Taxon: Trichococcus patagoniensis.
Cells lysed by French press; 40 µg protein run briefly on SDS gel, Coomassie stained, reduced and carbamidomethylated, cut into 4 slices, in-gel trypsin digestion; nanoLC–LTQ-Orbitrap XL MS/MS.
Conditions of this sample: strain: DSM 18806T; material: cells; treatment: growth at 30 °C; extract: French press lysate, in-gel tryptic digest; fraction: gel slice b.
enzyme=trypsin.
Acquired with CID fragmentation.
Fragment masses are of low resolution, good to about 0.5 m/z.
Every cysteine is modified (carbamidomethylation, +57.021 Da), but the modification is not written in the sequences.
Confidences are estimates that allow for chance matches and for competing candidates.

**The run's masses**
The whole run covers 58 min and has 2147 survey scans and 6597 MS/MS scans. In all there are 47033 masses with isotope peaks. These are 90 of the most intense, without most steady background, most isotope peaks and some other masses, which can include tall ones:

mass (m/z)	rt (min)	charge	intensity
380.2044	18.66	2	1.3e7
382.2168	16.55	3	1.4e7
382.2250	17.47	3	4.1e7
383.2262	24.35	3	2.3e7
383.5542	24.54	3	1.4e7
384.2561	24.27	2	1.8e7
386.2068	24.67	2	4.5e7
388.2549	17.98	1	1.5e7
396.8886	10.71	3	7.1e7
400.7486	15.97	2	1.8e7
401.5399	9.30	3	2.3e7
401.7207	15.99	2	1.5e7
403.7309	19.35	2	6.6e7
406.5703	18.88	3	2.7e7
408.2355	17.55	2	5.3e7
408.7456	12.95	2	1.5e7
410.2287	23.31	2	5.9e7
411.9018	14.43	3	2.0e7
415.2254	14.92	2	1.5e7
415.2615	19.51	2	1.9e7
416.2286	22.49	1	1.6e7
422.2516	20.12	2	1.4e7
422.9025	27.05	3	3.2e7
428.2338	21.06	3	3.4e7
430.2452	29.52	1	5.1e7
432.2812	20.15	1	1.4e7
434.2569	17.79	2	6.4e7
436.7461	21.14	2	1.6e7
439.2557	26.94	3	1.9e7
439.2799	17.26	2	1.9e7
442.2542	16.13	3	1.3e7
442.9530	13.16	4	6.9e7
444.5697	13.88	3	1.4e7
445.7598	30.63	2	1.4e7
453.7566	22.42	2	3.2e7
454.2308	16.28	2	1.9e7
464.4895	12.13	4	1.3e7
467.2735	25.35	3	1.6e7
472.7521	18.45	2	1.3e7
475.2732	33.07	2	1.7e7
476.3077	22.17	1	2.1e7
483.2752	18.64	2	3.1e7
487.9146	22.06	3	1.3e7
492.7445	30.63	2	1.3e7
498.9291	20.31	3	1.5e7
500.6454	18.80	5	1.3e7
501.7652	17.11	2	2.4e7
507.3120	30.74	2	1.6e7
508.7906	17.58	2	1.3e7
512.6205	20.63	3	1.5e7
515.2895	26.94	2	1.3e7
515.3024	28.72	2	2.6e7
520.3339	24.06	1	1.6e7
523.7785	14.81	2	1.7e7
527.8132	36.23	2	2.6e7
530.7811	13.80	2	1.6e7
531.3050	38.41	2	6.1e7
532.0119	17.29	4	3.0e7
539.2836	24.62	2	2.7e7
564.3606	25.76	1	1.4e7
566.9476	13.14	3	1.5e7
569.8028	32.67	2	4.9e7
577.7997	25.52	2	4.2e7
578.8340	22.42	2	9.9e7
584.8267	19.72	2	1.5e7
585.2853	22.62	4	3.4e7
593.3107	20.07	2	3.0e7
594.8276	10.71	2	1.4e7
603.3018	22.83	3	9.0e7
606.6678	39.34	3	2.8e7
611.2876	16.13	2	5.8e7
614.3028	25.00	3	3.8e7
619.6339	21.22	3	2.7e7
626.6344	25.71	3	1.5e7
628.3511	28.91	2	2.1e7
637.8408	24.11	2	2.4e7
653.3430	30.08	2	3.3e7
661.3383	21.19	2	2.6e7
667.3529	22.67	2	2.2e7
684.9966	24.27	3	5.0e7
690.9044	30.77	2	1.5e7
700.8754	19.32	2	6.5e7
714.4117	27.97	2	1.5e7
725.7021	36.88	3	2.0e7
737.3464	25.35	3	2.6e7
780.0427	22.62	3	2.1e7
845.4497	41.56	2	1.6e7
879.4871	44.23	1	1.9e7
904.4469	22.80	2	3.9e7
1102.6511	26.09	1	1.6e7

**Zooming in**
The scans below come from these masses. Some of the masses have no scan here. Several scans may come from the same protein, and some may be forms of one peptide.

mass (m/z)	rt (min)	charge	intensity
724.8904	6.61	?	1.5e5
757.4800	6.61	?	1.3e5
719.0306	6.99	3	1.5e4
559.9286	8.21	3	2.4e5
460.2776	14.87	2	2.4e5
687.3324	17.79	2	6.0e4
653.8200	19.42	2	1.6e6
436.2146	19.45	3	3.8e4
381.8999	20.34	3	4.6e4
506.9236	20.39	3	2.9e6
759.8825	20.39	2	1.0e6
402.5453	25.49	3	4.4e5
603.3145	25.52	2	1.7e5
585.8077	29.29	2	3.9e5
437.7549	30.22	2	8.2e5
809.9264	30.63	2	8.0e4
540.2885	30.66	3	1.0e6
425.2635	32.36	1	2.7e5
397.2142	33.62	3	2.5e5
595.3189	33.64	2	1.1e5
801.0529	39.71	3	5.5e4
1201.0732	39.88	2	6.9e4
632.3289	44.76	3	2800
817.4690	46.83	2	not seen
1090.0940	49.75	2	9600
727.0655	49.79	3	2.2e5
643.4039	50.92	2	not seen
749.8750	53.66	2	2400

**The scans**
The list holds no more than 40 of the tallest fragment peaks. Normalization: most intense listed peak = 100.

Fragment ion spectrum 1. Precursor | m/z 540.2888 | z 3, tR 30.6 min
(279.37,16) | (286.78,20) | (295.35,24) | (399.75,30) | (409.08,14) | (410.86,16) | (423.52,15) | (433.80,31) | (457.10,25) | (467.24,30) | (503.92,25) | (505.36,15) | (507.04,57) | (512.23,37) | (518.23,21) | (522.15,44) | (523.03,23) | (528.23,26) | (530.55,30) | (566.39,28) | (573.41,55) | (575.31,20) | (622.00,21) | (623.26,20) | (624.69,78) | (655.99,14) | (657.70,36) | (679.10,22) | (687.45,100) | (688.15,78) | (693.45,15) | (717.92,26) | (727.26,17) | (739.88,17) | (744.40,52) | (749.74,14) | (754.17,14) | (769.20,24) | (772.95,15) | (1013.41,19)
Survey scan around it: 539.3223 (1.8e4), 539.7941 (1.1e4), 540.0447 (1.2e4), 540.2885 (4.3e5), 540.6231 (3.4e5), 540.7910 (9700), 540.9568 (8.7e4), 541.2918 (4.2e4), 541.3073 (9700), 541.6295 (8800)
Suggested sequence: MLNEEKTSLLDAVR
Confidence: 0.90
Not ruled out: none
Protein: Fe-S cluster assembly protein SufD (C8U37_1127, A0A2T5IIV9)
Fragment annotation: 573.41 [y5], 566.39 [y10 2+], 688.15 [y12 2+], 744.40 [y13 2+], 467.24 [b8 2+], 622.00 [y11-H2O 2+], 679.10 [y12-H2O 2+], 727.26 [b6-H2O]

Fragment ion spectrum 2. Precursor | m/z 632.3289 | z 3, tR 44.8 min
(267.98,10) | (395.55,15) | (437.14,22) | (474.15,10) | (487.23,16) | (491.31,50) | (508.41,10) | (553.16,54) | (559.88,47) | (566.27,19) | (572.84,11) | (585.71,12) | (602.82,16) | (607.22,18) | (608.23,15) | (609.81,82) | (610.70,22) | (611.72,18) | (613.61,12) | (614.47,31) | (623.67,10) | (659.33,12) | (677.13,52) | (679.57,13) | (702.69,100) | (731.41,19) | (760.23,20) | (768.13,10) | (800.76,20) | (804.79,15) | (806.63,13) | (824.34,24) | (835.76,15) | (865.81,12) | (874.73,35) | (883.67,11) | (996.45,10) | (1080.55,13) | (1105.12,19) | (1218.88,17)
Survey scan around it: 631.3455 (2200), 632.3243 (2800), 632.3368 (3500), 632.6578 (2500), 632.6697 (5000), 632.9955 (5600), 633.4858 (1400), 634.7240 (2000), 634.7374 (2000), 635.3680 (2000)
Suggested sequence: YFRPAEVELLWGDATK
Confidence: 0.90
Not ruled out: none
Protein: GDP-mannose 4,6-dehydratase (gmd, A0A2T5IQ36)
Fragment annotation: 491.31 [y5], 677.13 [y6], 566.27 [y10 2+], 553.16 [b9 2+], 609.81 [b10 2+], 702.69 [b11 2+], 731.41 [b12 2+], 824.34 [b14 2+], 874.73 [b15 2+], 474.15 [y5-NH3], 659.33 [y6-H2O], 607.22 [a5]

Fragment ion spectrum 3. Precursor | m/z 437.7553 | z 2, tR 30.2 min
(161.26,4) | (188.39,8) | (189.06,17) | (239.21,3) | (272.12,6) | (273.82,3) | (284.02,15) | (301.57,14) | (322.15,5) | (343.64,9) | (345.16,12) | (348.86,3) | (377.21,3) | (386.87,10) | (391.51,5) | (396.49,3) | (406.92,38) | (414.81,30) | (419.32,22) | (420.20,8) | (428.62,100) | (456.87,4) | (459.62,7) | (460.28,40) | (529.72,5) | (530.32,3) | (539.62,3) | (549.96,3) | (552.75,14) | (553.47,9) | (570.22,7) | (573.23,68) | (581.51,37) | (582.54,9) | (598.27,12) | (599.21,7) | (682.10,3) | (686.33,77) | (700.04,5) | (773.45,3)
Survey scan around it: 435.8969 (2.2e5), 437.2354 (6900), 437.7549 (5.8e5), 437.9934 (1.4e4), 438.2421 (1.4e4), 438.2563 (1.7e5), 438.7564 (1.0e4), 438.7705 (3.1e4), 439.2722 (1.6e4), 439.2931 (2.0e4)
Suggested sequence: TSLLDAVR
Confidence: 0.99
Not ruled out: none
Protein: Fe-S cluster assembly protein SufD (C8U37_1127, A0A2T5IIV9)
Fragment annotation: 345.16 [y3], 460.28 [y4], 573.23 [y5], 686.33 [y6], 343.64 [y6 2+], 773.45 [y7], 189.06 [b2], 530.32 [b5], 284.02 [b3-H2O], 428.62 [prec-H2O 2+]

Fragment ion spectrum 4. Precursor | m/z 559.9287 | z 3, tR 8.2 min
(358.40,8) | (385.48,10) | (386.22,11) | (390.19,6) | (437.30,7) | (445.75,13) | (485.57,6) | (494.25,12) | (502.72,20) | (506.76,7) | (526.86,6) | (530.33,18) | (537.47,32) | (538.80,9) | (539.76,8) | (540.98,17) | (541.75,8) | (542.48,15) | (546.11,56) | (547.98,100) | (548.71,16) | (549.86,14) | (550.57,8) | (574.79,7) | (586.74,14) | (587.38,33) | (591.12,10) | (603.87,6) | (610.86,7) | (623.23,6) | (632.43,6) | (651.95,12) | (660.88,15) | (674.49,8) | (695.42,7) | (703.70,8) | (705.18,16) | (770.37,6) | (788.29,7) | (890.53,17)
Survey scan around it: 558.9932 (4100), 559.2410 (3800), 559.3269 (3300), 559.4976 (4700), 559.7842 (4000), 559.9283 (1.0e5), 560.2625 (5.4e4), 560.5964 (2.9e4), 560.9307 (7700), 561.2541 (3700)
Suggested sequence: SNRPSYGQNSGGSNPR
Confidence: 0.99
Not ruled out: none
Protein: Translation initiation factor IF-2 (infB, A0A2T5IKA0)
Fragment annotation: 386.22 [y3], 530.33 [y5], 587.38 [y6], 674.49 [y7], 788.29 [y8], 660.88 [y13 2+], 358.40 [b3], 542.48 [b5], 890.53 [b8], 445.75 [b8 2+], 502.72 [b9 2+], 546.11 [b10 2+], 574.79 [b11 2+], 537.47 [b10-H2O 2+]

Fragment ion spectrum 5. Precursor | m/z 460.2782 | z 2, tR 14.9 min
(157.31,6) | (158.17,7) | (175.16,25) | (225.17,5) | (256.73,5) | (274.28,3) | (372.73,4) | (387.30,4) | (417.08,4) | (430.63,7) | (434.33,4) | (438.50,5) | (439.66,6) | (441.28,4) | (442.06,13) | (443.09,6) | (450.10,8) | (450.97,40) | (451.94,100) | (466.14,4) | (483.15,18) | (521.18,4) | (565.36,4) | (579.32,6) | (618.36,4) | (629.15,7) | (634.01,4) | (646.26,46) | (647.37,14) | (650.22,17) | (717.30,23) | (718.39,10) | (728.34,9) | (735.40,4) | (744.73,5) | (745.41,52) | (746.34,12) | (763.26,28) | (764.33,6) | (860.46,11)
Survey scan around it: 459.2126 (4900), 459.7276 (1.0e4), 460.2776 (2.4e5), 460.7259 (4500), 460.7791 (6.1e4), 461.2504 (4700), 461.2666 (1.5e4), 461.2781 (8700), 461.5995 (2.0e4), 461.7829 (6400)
Suggested sequence: RLAAAYVR
Confidence: 0.99
Not ruled out: none
Protein: Large ribosomal subunit protein bL17 (rplQ, A0A2T5IP66)
Fragment annotation: 175.16 [y1], 274.28 [y2], 579.32 [y5], 650.22 [y6], 763.26 [y7], 483.15 [b5], 646.26 [b6], 745.41 [b7], 466.14 [b5-NH3], 629.15 [b6-NH3], 728.34 [b7-NH3], 618.36 [a6], 717.30 [a7], 450.97 [prec-H2O 2+], 647.37 [b6 M+1], 746.34 [b7 M+1], 764.33 [y7 M+1]

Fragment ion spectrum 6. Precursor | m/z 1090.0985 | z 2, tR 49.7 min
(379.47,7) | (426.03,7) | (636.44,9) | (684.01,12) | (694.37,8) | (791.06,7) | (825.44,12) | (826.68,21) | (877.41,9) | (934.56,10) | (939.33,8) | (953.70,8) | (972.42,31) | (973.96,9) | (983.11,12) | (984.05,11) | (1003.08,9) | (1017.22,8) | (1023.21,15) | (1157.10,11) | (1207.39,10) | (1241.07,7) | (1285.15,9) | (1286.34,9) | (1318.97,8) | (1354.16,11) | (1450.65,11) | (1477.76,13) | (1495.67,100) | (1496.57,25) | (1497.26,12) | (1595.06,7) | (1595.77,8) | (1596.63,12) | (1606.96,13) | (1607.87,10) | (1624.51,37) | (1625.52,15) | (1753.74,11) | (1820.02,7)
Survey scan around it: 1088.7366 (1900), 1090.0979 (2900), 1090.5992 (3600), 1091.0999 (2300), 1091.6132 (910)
Suggested sequence: NVVIEEPLEALFIQNSHVK
Confidence: 0.99
Not ruled out: none
Protein: Fe-S cluster assembly protein SufD (C8U37_1127, A0A2T5IIV9)
Fragment annotation: 825.44 [y7], 972.42 [y8], 1495.67 [y13], 1624.51 [y14], 1753.74 [y15], 426.03 [b4], 684.01 [b6], 1023.21 [b9], 1207.39 [b11], 1595.77 [b14], 1017.22 [b18 2+], 1477.76 [y13-H2O], 1450.65 [b13-NH3], 877.41 [b8-NH3 or y15 2+], 1496.57 [y13 M+1], 1625.52 [y14 M+1]

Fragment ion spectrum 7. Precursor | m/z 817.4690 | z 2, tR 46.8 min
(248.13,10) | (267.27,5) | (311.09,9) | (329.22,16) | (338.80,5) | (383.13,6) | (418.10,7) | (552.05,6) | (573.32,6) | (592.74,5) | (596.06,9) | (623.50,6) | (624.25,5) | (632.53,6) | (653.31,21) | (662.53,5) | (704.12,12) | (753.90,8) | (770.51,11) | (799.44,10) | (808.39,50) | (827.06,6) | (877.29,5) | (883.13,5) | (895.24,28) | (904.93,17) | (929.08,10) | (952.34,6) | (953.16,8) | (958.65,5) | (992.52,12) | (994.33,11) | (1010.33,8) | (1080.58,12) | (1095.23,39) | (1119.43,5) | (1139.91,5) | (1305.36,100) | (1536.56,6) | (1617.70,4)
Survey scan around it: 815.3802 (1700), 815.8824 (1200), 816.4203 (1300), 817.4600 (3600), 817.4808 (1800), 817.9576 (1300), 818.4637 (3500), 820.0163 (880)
Suggested sequence: QSIPITVLTGYLGSGK
Confidence: 0.90
Not ruled out: none
Protein: G3E family GTPase (C8U37_10210, A0A2T5IQ05)
Fragment annotation: 895.24 [y9], 994.33 [y10], 1095.23 [y11], 1305.36 [y13], 653.31 [y13 2+], 329.22 [b3], 953.16 [b9], 1010.33 [b10], 877.29 [y9-H2O], 311.09 [b3-H2O], 992.52 [b10-H2O], 808.39 [prec-H2O 2+]

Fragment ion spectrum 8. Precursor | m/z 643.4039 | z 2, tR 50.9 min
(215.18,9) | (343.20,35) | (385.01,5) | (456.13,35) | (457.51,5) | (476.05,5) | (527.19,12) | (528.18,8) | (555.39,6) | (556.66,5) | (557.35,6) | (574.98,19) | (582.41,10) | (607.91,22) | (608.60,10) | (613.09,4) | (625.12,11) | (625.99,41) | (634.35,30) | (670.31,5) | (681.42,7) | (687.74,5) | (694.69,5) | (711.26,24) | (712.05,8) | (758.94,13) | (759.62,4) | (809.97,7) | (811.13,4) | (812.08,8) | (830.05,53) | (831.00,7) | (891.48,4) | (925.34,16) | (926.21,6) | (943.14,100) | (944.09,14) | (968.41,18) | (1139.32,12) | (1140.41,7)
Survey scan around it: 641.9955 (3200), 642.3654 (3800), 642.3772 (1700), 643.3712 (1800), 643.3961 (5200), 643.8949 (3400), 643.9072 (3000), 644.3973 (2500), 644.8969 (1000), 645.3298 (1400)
Suggested sequence: GFLGTVIAAIPVK
Confidence: 0.99
Not ruled out: none
Protein: Fe-S cluster assembly protein SufD (C8U37_1127, A0A2T5IIV9)
Fragment annotation: 343.20 [y3], 456.13 [y4], 527.19 [y5], 711.26 [y7], 968.41 [y10], 476.05 [b5], 574.98 [b6], 758.94 [b8], 830.05 [b9], 943.14 [b10], 1139.32 [b12], 670.31 [b7-H2O], 812.08 [b9-H2O], 925.34 [b10-H2O], 634.35 [prec-H2O 2+], 831.00 [b9 M+1], 926.21 [b10-H2O M+1], 944.09 [b10 M+1], 1140.41 [b12 M+1]

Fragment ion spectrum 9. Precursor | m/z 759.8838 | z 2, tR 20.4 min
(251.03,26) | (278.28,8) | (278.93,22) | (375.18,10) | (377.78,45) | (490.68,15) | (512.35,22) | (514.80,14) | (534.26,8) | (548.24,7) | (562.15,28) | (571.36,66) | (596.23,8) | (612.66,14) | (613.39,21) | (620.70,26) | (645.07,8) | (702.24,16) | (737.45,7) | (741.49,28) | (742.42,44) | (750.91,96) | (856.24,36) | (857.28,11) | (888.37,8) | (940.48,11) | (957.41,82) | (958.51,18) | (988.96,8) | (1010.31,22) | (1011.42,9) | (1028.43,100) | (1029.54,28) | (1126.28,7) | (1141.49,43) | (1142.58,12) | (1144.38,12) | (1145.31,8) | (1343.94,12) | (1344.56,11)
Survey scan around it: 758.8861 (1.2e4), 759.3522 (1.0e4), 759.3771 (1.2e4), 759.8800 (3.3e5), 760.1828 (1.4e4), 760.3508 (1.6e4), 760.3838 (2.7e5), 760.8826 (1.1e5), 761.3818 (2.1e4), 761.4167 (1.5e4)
Suggested sequence: DYVLATNETHTVR
Confidence: 0.99
Not ruled out: none
Protein: GDP-mannose 4,6-dehydratase (gmd, A0A2T5IQ36)
Fragment annotation: 375.18 [y3], 512.35 [y4], 613.39 [y5], 742.42 [y6], 856.24 [y7], 957.41 [y8], 1028.43 [y9], 514.80 [y9 2+], 1141.49 [y10], 571.36 [y10 2+], 620.70 [y11 2+], 702.24 [y12 2+], 278.93 [b2], 377.78 [b3], 562.15 [b5], 1144.38 [b10], 1344.56 [b12], 596.23 [y5-NH3], 940.48 [y8-NH3], 1010.31 [y9-H2O], 645.07 [b6-H2O], 888.37 [b8-H2O], 1126.28 [b10-H2O], 251.03 [a2], 534.26 [a5], 750.91 [prec-H2O 2+], 857.28 [y7 M+1], 958.51 [y8 M+1], 1011.42 [y9-H2O M+1], 1029.54 [y9 M+1], 1142.58 [y10 M+1], 1145.31 [b10 M+1]

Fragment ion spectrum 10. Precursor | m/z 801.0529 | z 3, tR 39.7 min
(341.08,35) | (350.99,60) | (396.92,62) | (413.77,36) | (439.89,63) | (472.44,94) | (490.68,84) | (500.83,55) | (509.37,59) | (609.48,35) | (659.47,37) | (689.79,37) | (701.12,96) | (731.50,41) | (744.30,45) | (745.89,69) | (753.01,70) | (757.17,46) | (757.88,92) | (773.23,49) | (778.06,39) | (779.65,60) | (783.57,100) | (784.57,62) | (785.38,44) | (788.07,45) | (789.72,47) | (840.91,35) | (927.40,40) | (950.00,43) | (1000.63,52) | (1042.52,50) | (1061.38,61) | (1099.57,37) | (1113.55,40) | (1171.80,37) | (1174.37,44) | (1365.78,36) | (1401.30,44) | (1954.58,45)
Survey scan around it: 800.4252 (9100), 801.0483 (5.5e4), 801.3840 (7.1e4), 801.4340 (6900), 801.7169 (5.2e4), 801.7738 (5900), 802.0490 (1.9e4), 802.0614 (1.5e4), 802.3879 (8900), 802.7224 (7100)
Suggested sequence: FYQASTSELFGGLPDTAPQSER
Confidence: 0.90
Not ruled out: none
Protein: GDP-mannose 4,6-dehydratase (gmd, A0A2T5IQ36)
Fragment annotation: 788.07 [y7], 1000.63 [y9], 500.83 [y9 2+], 1113.55 [y10], 744.30 [y14 2+], 1174.37 [b10], 701.12 [b13 2+]

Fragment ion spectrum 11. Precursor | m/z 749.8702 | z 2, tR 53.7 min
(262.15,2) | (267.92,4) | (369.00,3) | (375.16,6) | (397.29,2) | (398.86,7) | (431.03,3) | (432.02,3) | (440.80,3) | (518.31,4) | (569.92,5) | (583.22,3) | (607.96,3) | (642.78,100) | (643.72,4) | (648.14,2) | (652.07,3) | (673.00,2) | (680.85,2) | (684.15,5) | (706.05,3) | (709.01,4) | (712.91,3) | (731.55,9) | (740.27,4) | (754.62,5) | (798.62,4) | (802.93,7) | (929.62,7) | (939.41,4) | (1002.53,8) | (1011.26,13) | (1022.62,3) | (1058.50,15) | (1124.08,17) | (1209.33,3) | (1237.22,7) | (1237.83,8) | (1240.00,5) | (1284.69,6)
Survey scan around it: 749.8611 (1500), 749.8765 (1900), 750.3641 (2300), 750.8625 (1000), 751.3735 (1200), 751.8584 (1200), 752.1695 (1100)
Suggested sequence: VDPEEMFYLLSR
Confidence: 0.99
Not ruled out: none
Protein: Fe-S cluster assembly protein SufD (C8U37_1127, A0A2T5IIV9)
Fragment annotation: 262.15 [y2], 375.16 [y3], 929.62 [y7], 1058.50 [y8], 1284.69 [y10], 642.78 [y10 2+], 1011.26 [b8], 1237.83 [b10]

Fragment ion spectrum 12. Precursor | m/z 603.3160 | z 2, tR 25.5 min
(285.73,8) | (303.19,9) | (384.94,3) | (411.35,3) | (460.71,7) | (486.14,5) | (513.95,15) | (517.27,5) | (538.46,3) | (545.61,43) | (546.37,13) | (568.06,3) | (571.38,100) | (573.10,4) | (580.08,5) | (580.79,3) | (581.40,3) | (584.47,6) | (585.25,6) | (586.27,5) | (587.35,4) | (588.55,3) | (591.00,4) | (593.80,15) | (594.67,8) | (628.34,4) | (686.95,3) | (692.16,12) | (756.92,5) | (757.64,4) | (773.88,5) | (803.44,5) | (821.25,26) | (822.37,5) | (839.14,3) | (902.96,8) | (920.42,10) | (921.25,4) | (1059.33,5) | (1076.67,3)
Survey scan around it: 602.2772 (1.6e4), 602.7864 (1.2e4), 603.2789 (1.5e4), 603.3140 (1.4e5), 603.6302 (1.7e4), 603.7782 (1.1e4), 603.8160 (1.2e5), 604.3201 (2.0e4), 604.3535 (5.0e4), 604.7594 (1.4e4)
Suggested sequence: DGLVEM[+15.9949]IERK
Confidence: 0.99
Not ruled out: none
Protein: Fe-S cluster assembly protein SufD (C8U37_1127, A0A2T5IIV9)
Fragment annotation: 303.19 [y2], 692.16 [y5], 821.25 [y6], 920.42 [y7], 460.71 [y7 2+], 517.27 [y8 2+], 545.61 [y9 2+], 285.73 [b3], 384.94 [b4], 513.95 [b5], 1059.33 [b9], 486.14 [a5], 822.37 [y6 M+1], 921.25 [y7 M+1]

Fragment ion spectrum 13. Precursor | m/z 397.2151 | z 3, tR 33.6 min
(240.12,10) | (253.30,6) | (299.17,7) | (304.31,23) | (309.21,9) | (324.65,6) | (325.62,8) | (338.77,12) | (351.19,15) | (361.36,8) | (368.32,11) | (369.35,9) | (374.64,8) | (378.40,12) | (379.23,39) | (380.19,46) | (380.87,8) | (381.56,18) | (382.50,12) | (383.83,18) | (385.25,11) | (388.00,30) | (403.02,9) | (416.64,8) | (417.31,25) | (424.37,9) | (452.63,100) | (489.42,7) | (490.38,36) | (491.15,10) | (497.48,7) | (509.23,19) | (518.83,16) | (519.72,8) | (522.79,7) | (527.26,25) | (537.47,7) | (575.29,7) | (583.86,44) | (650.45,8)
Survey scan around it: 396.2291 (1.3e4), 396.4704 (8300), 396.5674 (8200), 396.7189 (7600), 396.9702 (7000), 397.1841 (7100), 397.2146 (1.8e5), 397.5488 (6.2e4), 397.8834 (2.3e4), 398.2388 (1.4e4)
Compared with scan 12, this peptide measures about 15.99 Da lighter. The peaks in common include that scan's b4. Moved by the same mass, divided by the ion's charge: that scan's y7 2+ to 452.63, y8 2+ to 509.23.
Suggested sequence: DGLVEMIERK
Confidence: 0.99
Not ruled out: none
Protein: Fe-S cluster assembly protein SufD (C8U37_1127, A0A2T5IIV9)
Fragment annotation: 338.77 [y5 2+], 452.63 [y7 2+], 509.23 [y8 2+], 385.25 [b4], 380.19 [b7 2+], 527.26 [y4-H2O]

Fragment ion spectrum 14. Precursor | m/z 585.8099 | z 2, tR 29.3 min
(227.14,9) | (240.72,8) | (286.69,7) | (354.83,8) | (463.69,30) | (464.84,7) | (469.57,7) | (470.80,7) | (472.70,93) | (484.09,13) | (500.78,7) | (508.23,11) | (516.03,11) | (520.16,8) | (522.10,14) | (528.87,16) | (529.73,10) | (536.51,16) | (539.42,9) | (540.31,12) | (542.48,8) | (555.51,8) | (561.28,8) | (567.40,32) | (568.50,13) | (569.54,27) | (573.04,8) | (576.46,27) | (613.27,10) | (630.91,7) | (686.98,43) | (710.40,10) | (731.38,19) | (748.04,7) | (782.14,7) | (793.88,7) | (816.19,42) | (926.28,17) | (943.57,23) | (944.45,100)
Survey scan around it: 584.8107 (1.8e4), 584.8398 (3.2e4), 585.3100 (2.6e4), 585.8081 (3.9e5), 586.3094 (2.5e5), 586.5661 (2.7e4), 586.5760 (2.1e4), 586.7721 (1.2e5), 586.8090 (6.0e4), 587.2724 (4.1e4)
Suggested sequence: LLQEFYTEK
Confidence: 0.99
Not ruled out: none
Protein: Gluconate kinase (FGGY family) (C8U37_12330, A0A2T5IBQ5)
Fragment annotation: 540.31 [y4], 686.98 [y5], 816.19 [y6], 944.45 [y7], 472.70 [y7 2+], 227.14 [b2], 484.09 [b4], 522.10 [y4-H2O], 926.28 [y7-H2O], 463.69 [y7-H2O 2+], 613.27 [b5-H2O]

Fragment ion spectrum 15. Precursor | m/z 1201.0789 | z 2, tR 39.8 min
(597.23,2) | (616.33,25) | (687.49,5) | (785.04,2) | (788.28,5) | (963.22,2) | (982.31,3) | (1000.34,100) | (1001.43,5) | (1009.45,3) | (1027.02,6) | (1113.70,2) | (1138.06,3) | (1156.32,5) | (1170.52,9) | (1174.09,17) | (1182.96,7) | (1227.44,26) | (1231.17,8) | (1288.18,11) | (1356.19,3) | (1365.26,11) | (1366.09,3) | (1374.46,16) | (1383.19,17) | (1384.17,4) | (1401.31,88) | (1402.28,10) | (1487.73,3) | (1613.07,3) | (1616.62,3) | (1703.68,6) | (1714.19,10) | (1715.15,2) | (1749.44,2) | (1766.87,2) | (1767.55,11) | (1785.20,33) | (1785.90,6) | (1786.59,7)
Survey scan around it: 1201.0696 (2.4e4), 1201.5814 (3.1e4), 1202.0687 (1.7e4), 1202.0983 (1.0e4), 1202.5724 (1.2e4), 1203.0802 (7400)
The same neutral mass as scan 10, at another charge and at about the same time. The peaks in common include scan 10's b10, y7 and y9.
Suggested sequence: FYQASTSELFGGLPDTAPQSER
Confidence: 0.99
Not ruled out: none
Protein: GDP-mannose 4,6-dehydratase (gmd, A0A2T5IQ36)
Fragment annotation: 616.33 [y5], 788.28 [y7], 1000.34 [y9], 1170.52 [y11], 1227.44 [y12], 1374.46 [y13], 1487.73 [y14], 1616.62 [y15], 1703.68 [y16], 597.23 [b5], 785.04 [b7], 1174.09 [b10], 1231.17 [b11], 1288.18 [b12], 1401.31 [b13], 1785.90 [b17], 982.31 [y9-H2O], 1786.59 [y17-H2O], 1009.45 [b9-H2O], 1156.32 [b10-H2O], 1767.55 [b17-H2O], 1001.43 [y9 M+1], 1402.28 [b13 M+1]

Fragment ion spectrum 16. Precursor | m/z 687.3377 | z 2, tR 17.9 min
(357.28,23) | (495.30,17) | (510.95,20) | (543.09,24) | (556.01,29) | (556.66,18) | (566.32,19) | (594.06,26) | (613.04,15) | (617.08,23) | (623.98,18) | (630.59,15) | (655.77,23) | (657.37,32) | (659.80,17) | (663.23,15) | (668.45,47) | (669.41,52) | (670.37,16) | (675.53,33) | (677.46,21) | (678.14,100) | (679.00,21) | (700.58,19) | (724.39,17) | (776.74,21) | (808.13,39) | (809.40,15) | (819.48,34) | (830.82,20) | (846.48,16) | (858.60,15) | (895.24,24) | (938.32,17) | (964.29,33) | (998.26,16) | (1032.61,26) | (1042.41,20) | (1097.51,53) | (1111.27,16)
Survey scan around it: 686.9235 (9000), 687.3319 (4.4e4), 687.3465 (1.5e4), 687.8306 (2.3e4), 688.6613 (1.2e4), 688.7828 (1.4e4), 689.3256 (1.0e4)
Suggested sequence: YVM[+15.9949]GVDVGTTSTK
Confidence: 0.90
Not ruled out: none
Protein: Gluconate kinase (FGGY family) (C8U37_12330, A0A2T5IBQ5)
Fragment annotation: 594.06 [y6], 808.13 [y8], 964.29 [y10], 1111.27 [y11], 556.01 [y11 2+], 566.32 [b5], 938.32 [b9], 663.23 [b6-H2O], 678.14 [prec-H2O 2+]

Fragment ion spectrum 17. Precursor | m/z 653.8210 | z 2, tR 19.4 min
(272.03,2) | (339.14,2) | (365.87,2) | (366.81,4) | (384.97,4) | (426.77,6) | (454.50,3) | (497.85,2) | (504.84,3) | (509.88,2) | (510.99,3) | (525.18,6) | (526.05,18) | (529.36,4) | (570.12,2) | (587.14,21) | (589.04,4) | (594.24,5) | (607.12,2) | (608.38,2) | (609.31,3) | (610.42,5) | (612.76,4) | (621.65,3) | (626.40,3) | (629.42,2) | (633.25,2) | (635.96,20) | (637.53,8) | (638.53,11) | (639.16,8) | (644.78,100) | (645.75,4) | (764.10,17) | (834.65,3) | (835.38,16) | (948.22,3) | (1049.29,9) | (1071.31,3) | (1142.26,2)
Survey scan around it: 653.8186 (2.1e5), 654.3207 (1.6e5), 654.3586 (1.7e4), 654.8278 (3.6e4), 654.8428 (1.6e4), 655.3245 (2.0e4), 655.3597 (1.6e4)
Suggested sequence: QETLALGNM[+15.9949]DAK
Confidence: 0.90
Not ruled out: none
Protein: GDP-mannose 4,6-dehydratase (gmd, A0A2T5IQ36)
Fragment annotation: 594.24 [y5], 764.10 [y7], 835.38 [y8], 948.22 [y9], 1049.29 [y10], 526.05 [b5-NH3], 639.16 [b6-NH3], 1071.31 [b10-H2O], 1142.26 [b11-H2O], 644.78 [prec-H2O 2+]

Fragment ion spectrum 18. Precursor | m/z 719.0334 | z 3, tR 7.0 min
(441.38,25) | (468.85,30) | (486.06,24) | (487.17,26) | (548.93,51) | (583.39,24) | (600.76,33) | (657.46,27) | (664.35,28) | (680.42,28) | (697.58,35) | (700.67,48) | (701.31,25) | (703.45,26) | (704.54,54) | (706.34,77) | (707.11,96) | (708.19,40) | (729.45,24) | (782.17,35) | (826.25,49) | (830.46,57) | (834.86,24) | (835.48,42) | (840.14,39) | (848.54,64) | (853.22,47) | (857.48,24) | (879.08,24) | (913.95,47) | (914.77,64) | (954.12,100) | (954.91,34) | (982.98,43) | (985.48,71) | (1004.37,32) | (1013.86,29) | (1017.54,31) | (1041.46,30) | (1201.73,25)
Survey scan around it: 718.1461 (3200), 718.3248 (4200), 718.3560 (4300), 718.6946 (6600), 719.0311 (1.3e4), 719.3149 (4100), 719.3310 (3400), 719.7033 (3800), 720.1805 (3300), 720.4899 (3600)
Suggested sequence: NTNRPAQATSQAGQNRPNTK via the M+1 peak
Confidence: 0.90
Not ruled out: none
Protein: Translation initiation factor IF-2 (infB, A0A2T5IKA0)
Fragment annotation: 729.45 [y6], 857.48 [y7], 985.48 [y9], 600.76 [y11 2+], 834.86 [y16 2+], 486.06 [b4], 583.39 [b5], 782.17 [b7], 853.22 [b8], 1041.46 [b10], 848.54 [b16 2+], 954.12 [b18 2+], 1004.37 [b19 2+]

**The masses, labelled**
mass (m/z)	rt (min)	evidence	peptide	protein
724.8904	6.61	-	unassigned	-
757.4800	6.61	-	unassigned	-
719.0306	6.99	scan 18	NTNRPAQATSQAGQNRPNTK via the M+1 peak	infB
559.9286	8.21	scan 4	SNRPSYGQNSGGSNPR	infB
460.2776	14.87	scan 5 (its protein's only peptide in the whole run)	RLAAAYVR	rplQ (rests on one peptide)
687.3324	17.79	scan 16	YVM[+15.9949]GVDVGTTSTK	Gluconate kinase (FGGY family) (A0A2T5IBQ5)
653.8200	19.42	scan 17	QETLALGNM[+15.9949]DAK	gmd
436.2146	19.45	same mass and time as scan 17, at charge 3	QETLALGNM[+15.9949]DAK	gmd
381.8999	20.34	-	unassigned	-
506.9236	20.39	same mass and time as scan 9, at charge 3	DYVLATNETHTVR	gmd
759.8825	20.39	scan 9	DYVLATNETHTVR	gmd
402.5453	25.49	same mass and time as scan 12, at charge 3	DGLVEM[+15.9949]IERK	Fe-S cluster assembly protein SufD (A0A2T5IIV9)
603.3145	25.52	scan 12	DGLVEM[+15.9949]IERK	Fe-S cluster assembly protein SufD (A0A2T5IIV9)
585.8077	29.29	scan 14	LLQEFYTEK	Gluconate kinase (FGGY family) (A0A2T5IBQ5)
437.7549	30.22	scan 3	TSLLDAVR	Fe-S cluster assembly protein SufD (A0A2T5IIV9)
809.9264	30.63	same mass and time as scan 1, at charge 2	MLNEEKTSLLDAVR	Fe-S cluster assembly protein SufD (A0A2T5IIV9)
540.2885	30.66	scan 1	MLNEEKTSLLDAVR	Fe-S cluster assembly protein SufD (A0A2T5IIV9)
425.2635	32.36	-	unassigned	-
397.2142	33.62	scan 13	DGLVEMIERK	Fe-S cluster assembly protein SufD (A0A2T5IIV9)
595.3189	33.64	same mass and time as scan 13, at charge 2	DGLVEMIERK	Fe-S cluster assembly protein SufD (A0A2T5IIV9)
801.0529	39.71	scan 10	FYQASTSELFGGLPDTAPQSER	gmd
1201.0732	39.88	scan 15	FYQASTSELFGGLPDTAPQSER	gmd
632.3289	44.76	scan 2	YFRPAEVELLWGDATK	gmd
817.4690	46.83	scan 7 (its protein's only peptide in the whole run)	QSIPITVLTGYLGSGK	G3E family GTPase (A0A2T5IQ05) (rests on one peptide)
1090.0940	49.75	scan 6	NVVIEEPLEALFIQNSHVK	Fe-S cluster assembly protein SufD (A0A2T5IIV9)
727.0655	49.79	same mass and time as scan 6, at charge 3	NVVIEEPLEALFIQNSHVK	Fe-S cluster assembly protein SufD (A0A2T5IIV9)
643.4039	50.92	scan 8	GFLGTVIAAIPVK	Fe-S cluster assembly protein SufD (A0A2T5IIV9)
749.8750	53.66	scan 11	VDPEEMFYLLSR	Fe-S cluster assembly protein SufD (A0A2T5IIV9)

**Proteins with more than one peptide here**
- Scans 1, 3, 6, 8, 11, 12 and 13: 6 peptides of Fe-S cluster assembly protein SufD (C8U37_1127, A0A2T5IIV9). These scans cover residues 1-14, 157-175, 376-387, 401-413 and 417-426 of its 430 residues.
- Scans 2, 9, 10, 15 and 17: 4 peptides of GDP-mannose 4,6-dehydratase (gmd, A0A2T5IQ36). These scans cover residues 125-146, 211-222, 246-258 and 299-314 of its 355 residues.
- Scans 4 and 18: 2 peptides of Translation initiation factor IF-2 (infB, A0A2T5IKA0). These scans cover residues 128-147 and 180-195 of its 817 residues.
- Scans 14 and 16: 2 peptides of Gluconate kinase (FGGY family) (C8U37_12330, A0A2T5IBQ5). These scans cover residues 5-17 and 491-499 of its 499 residues.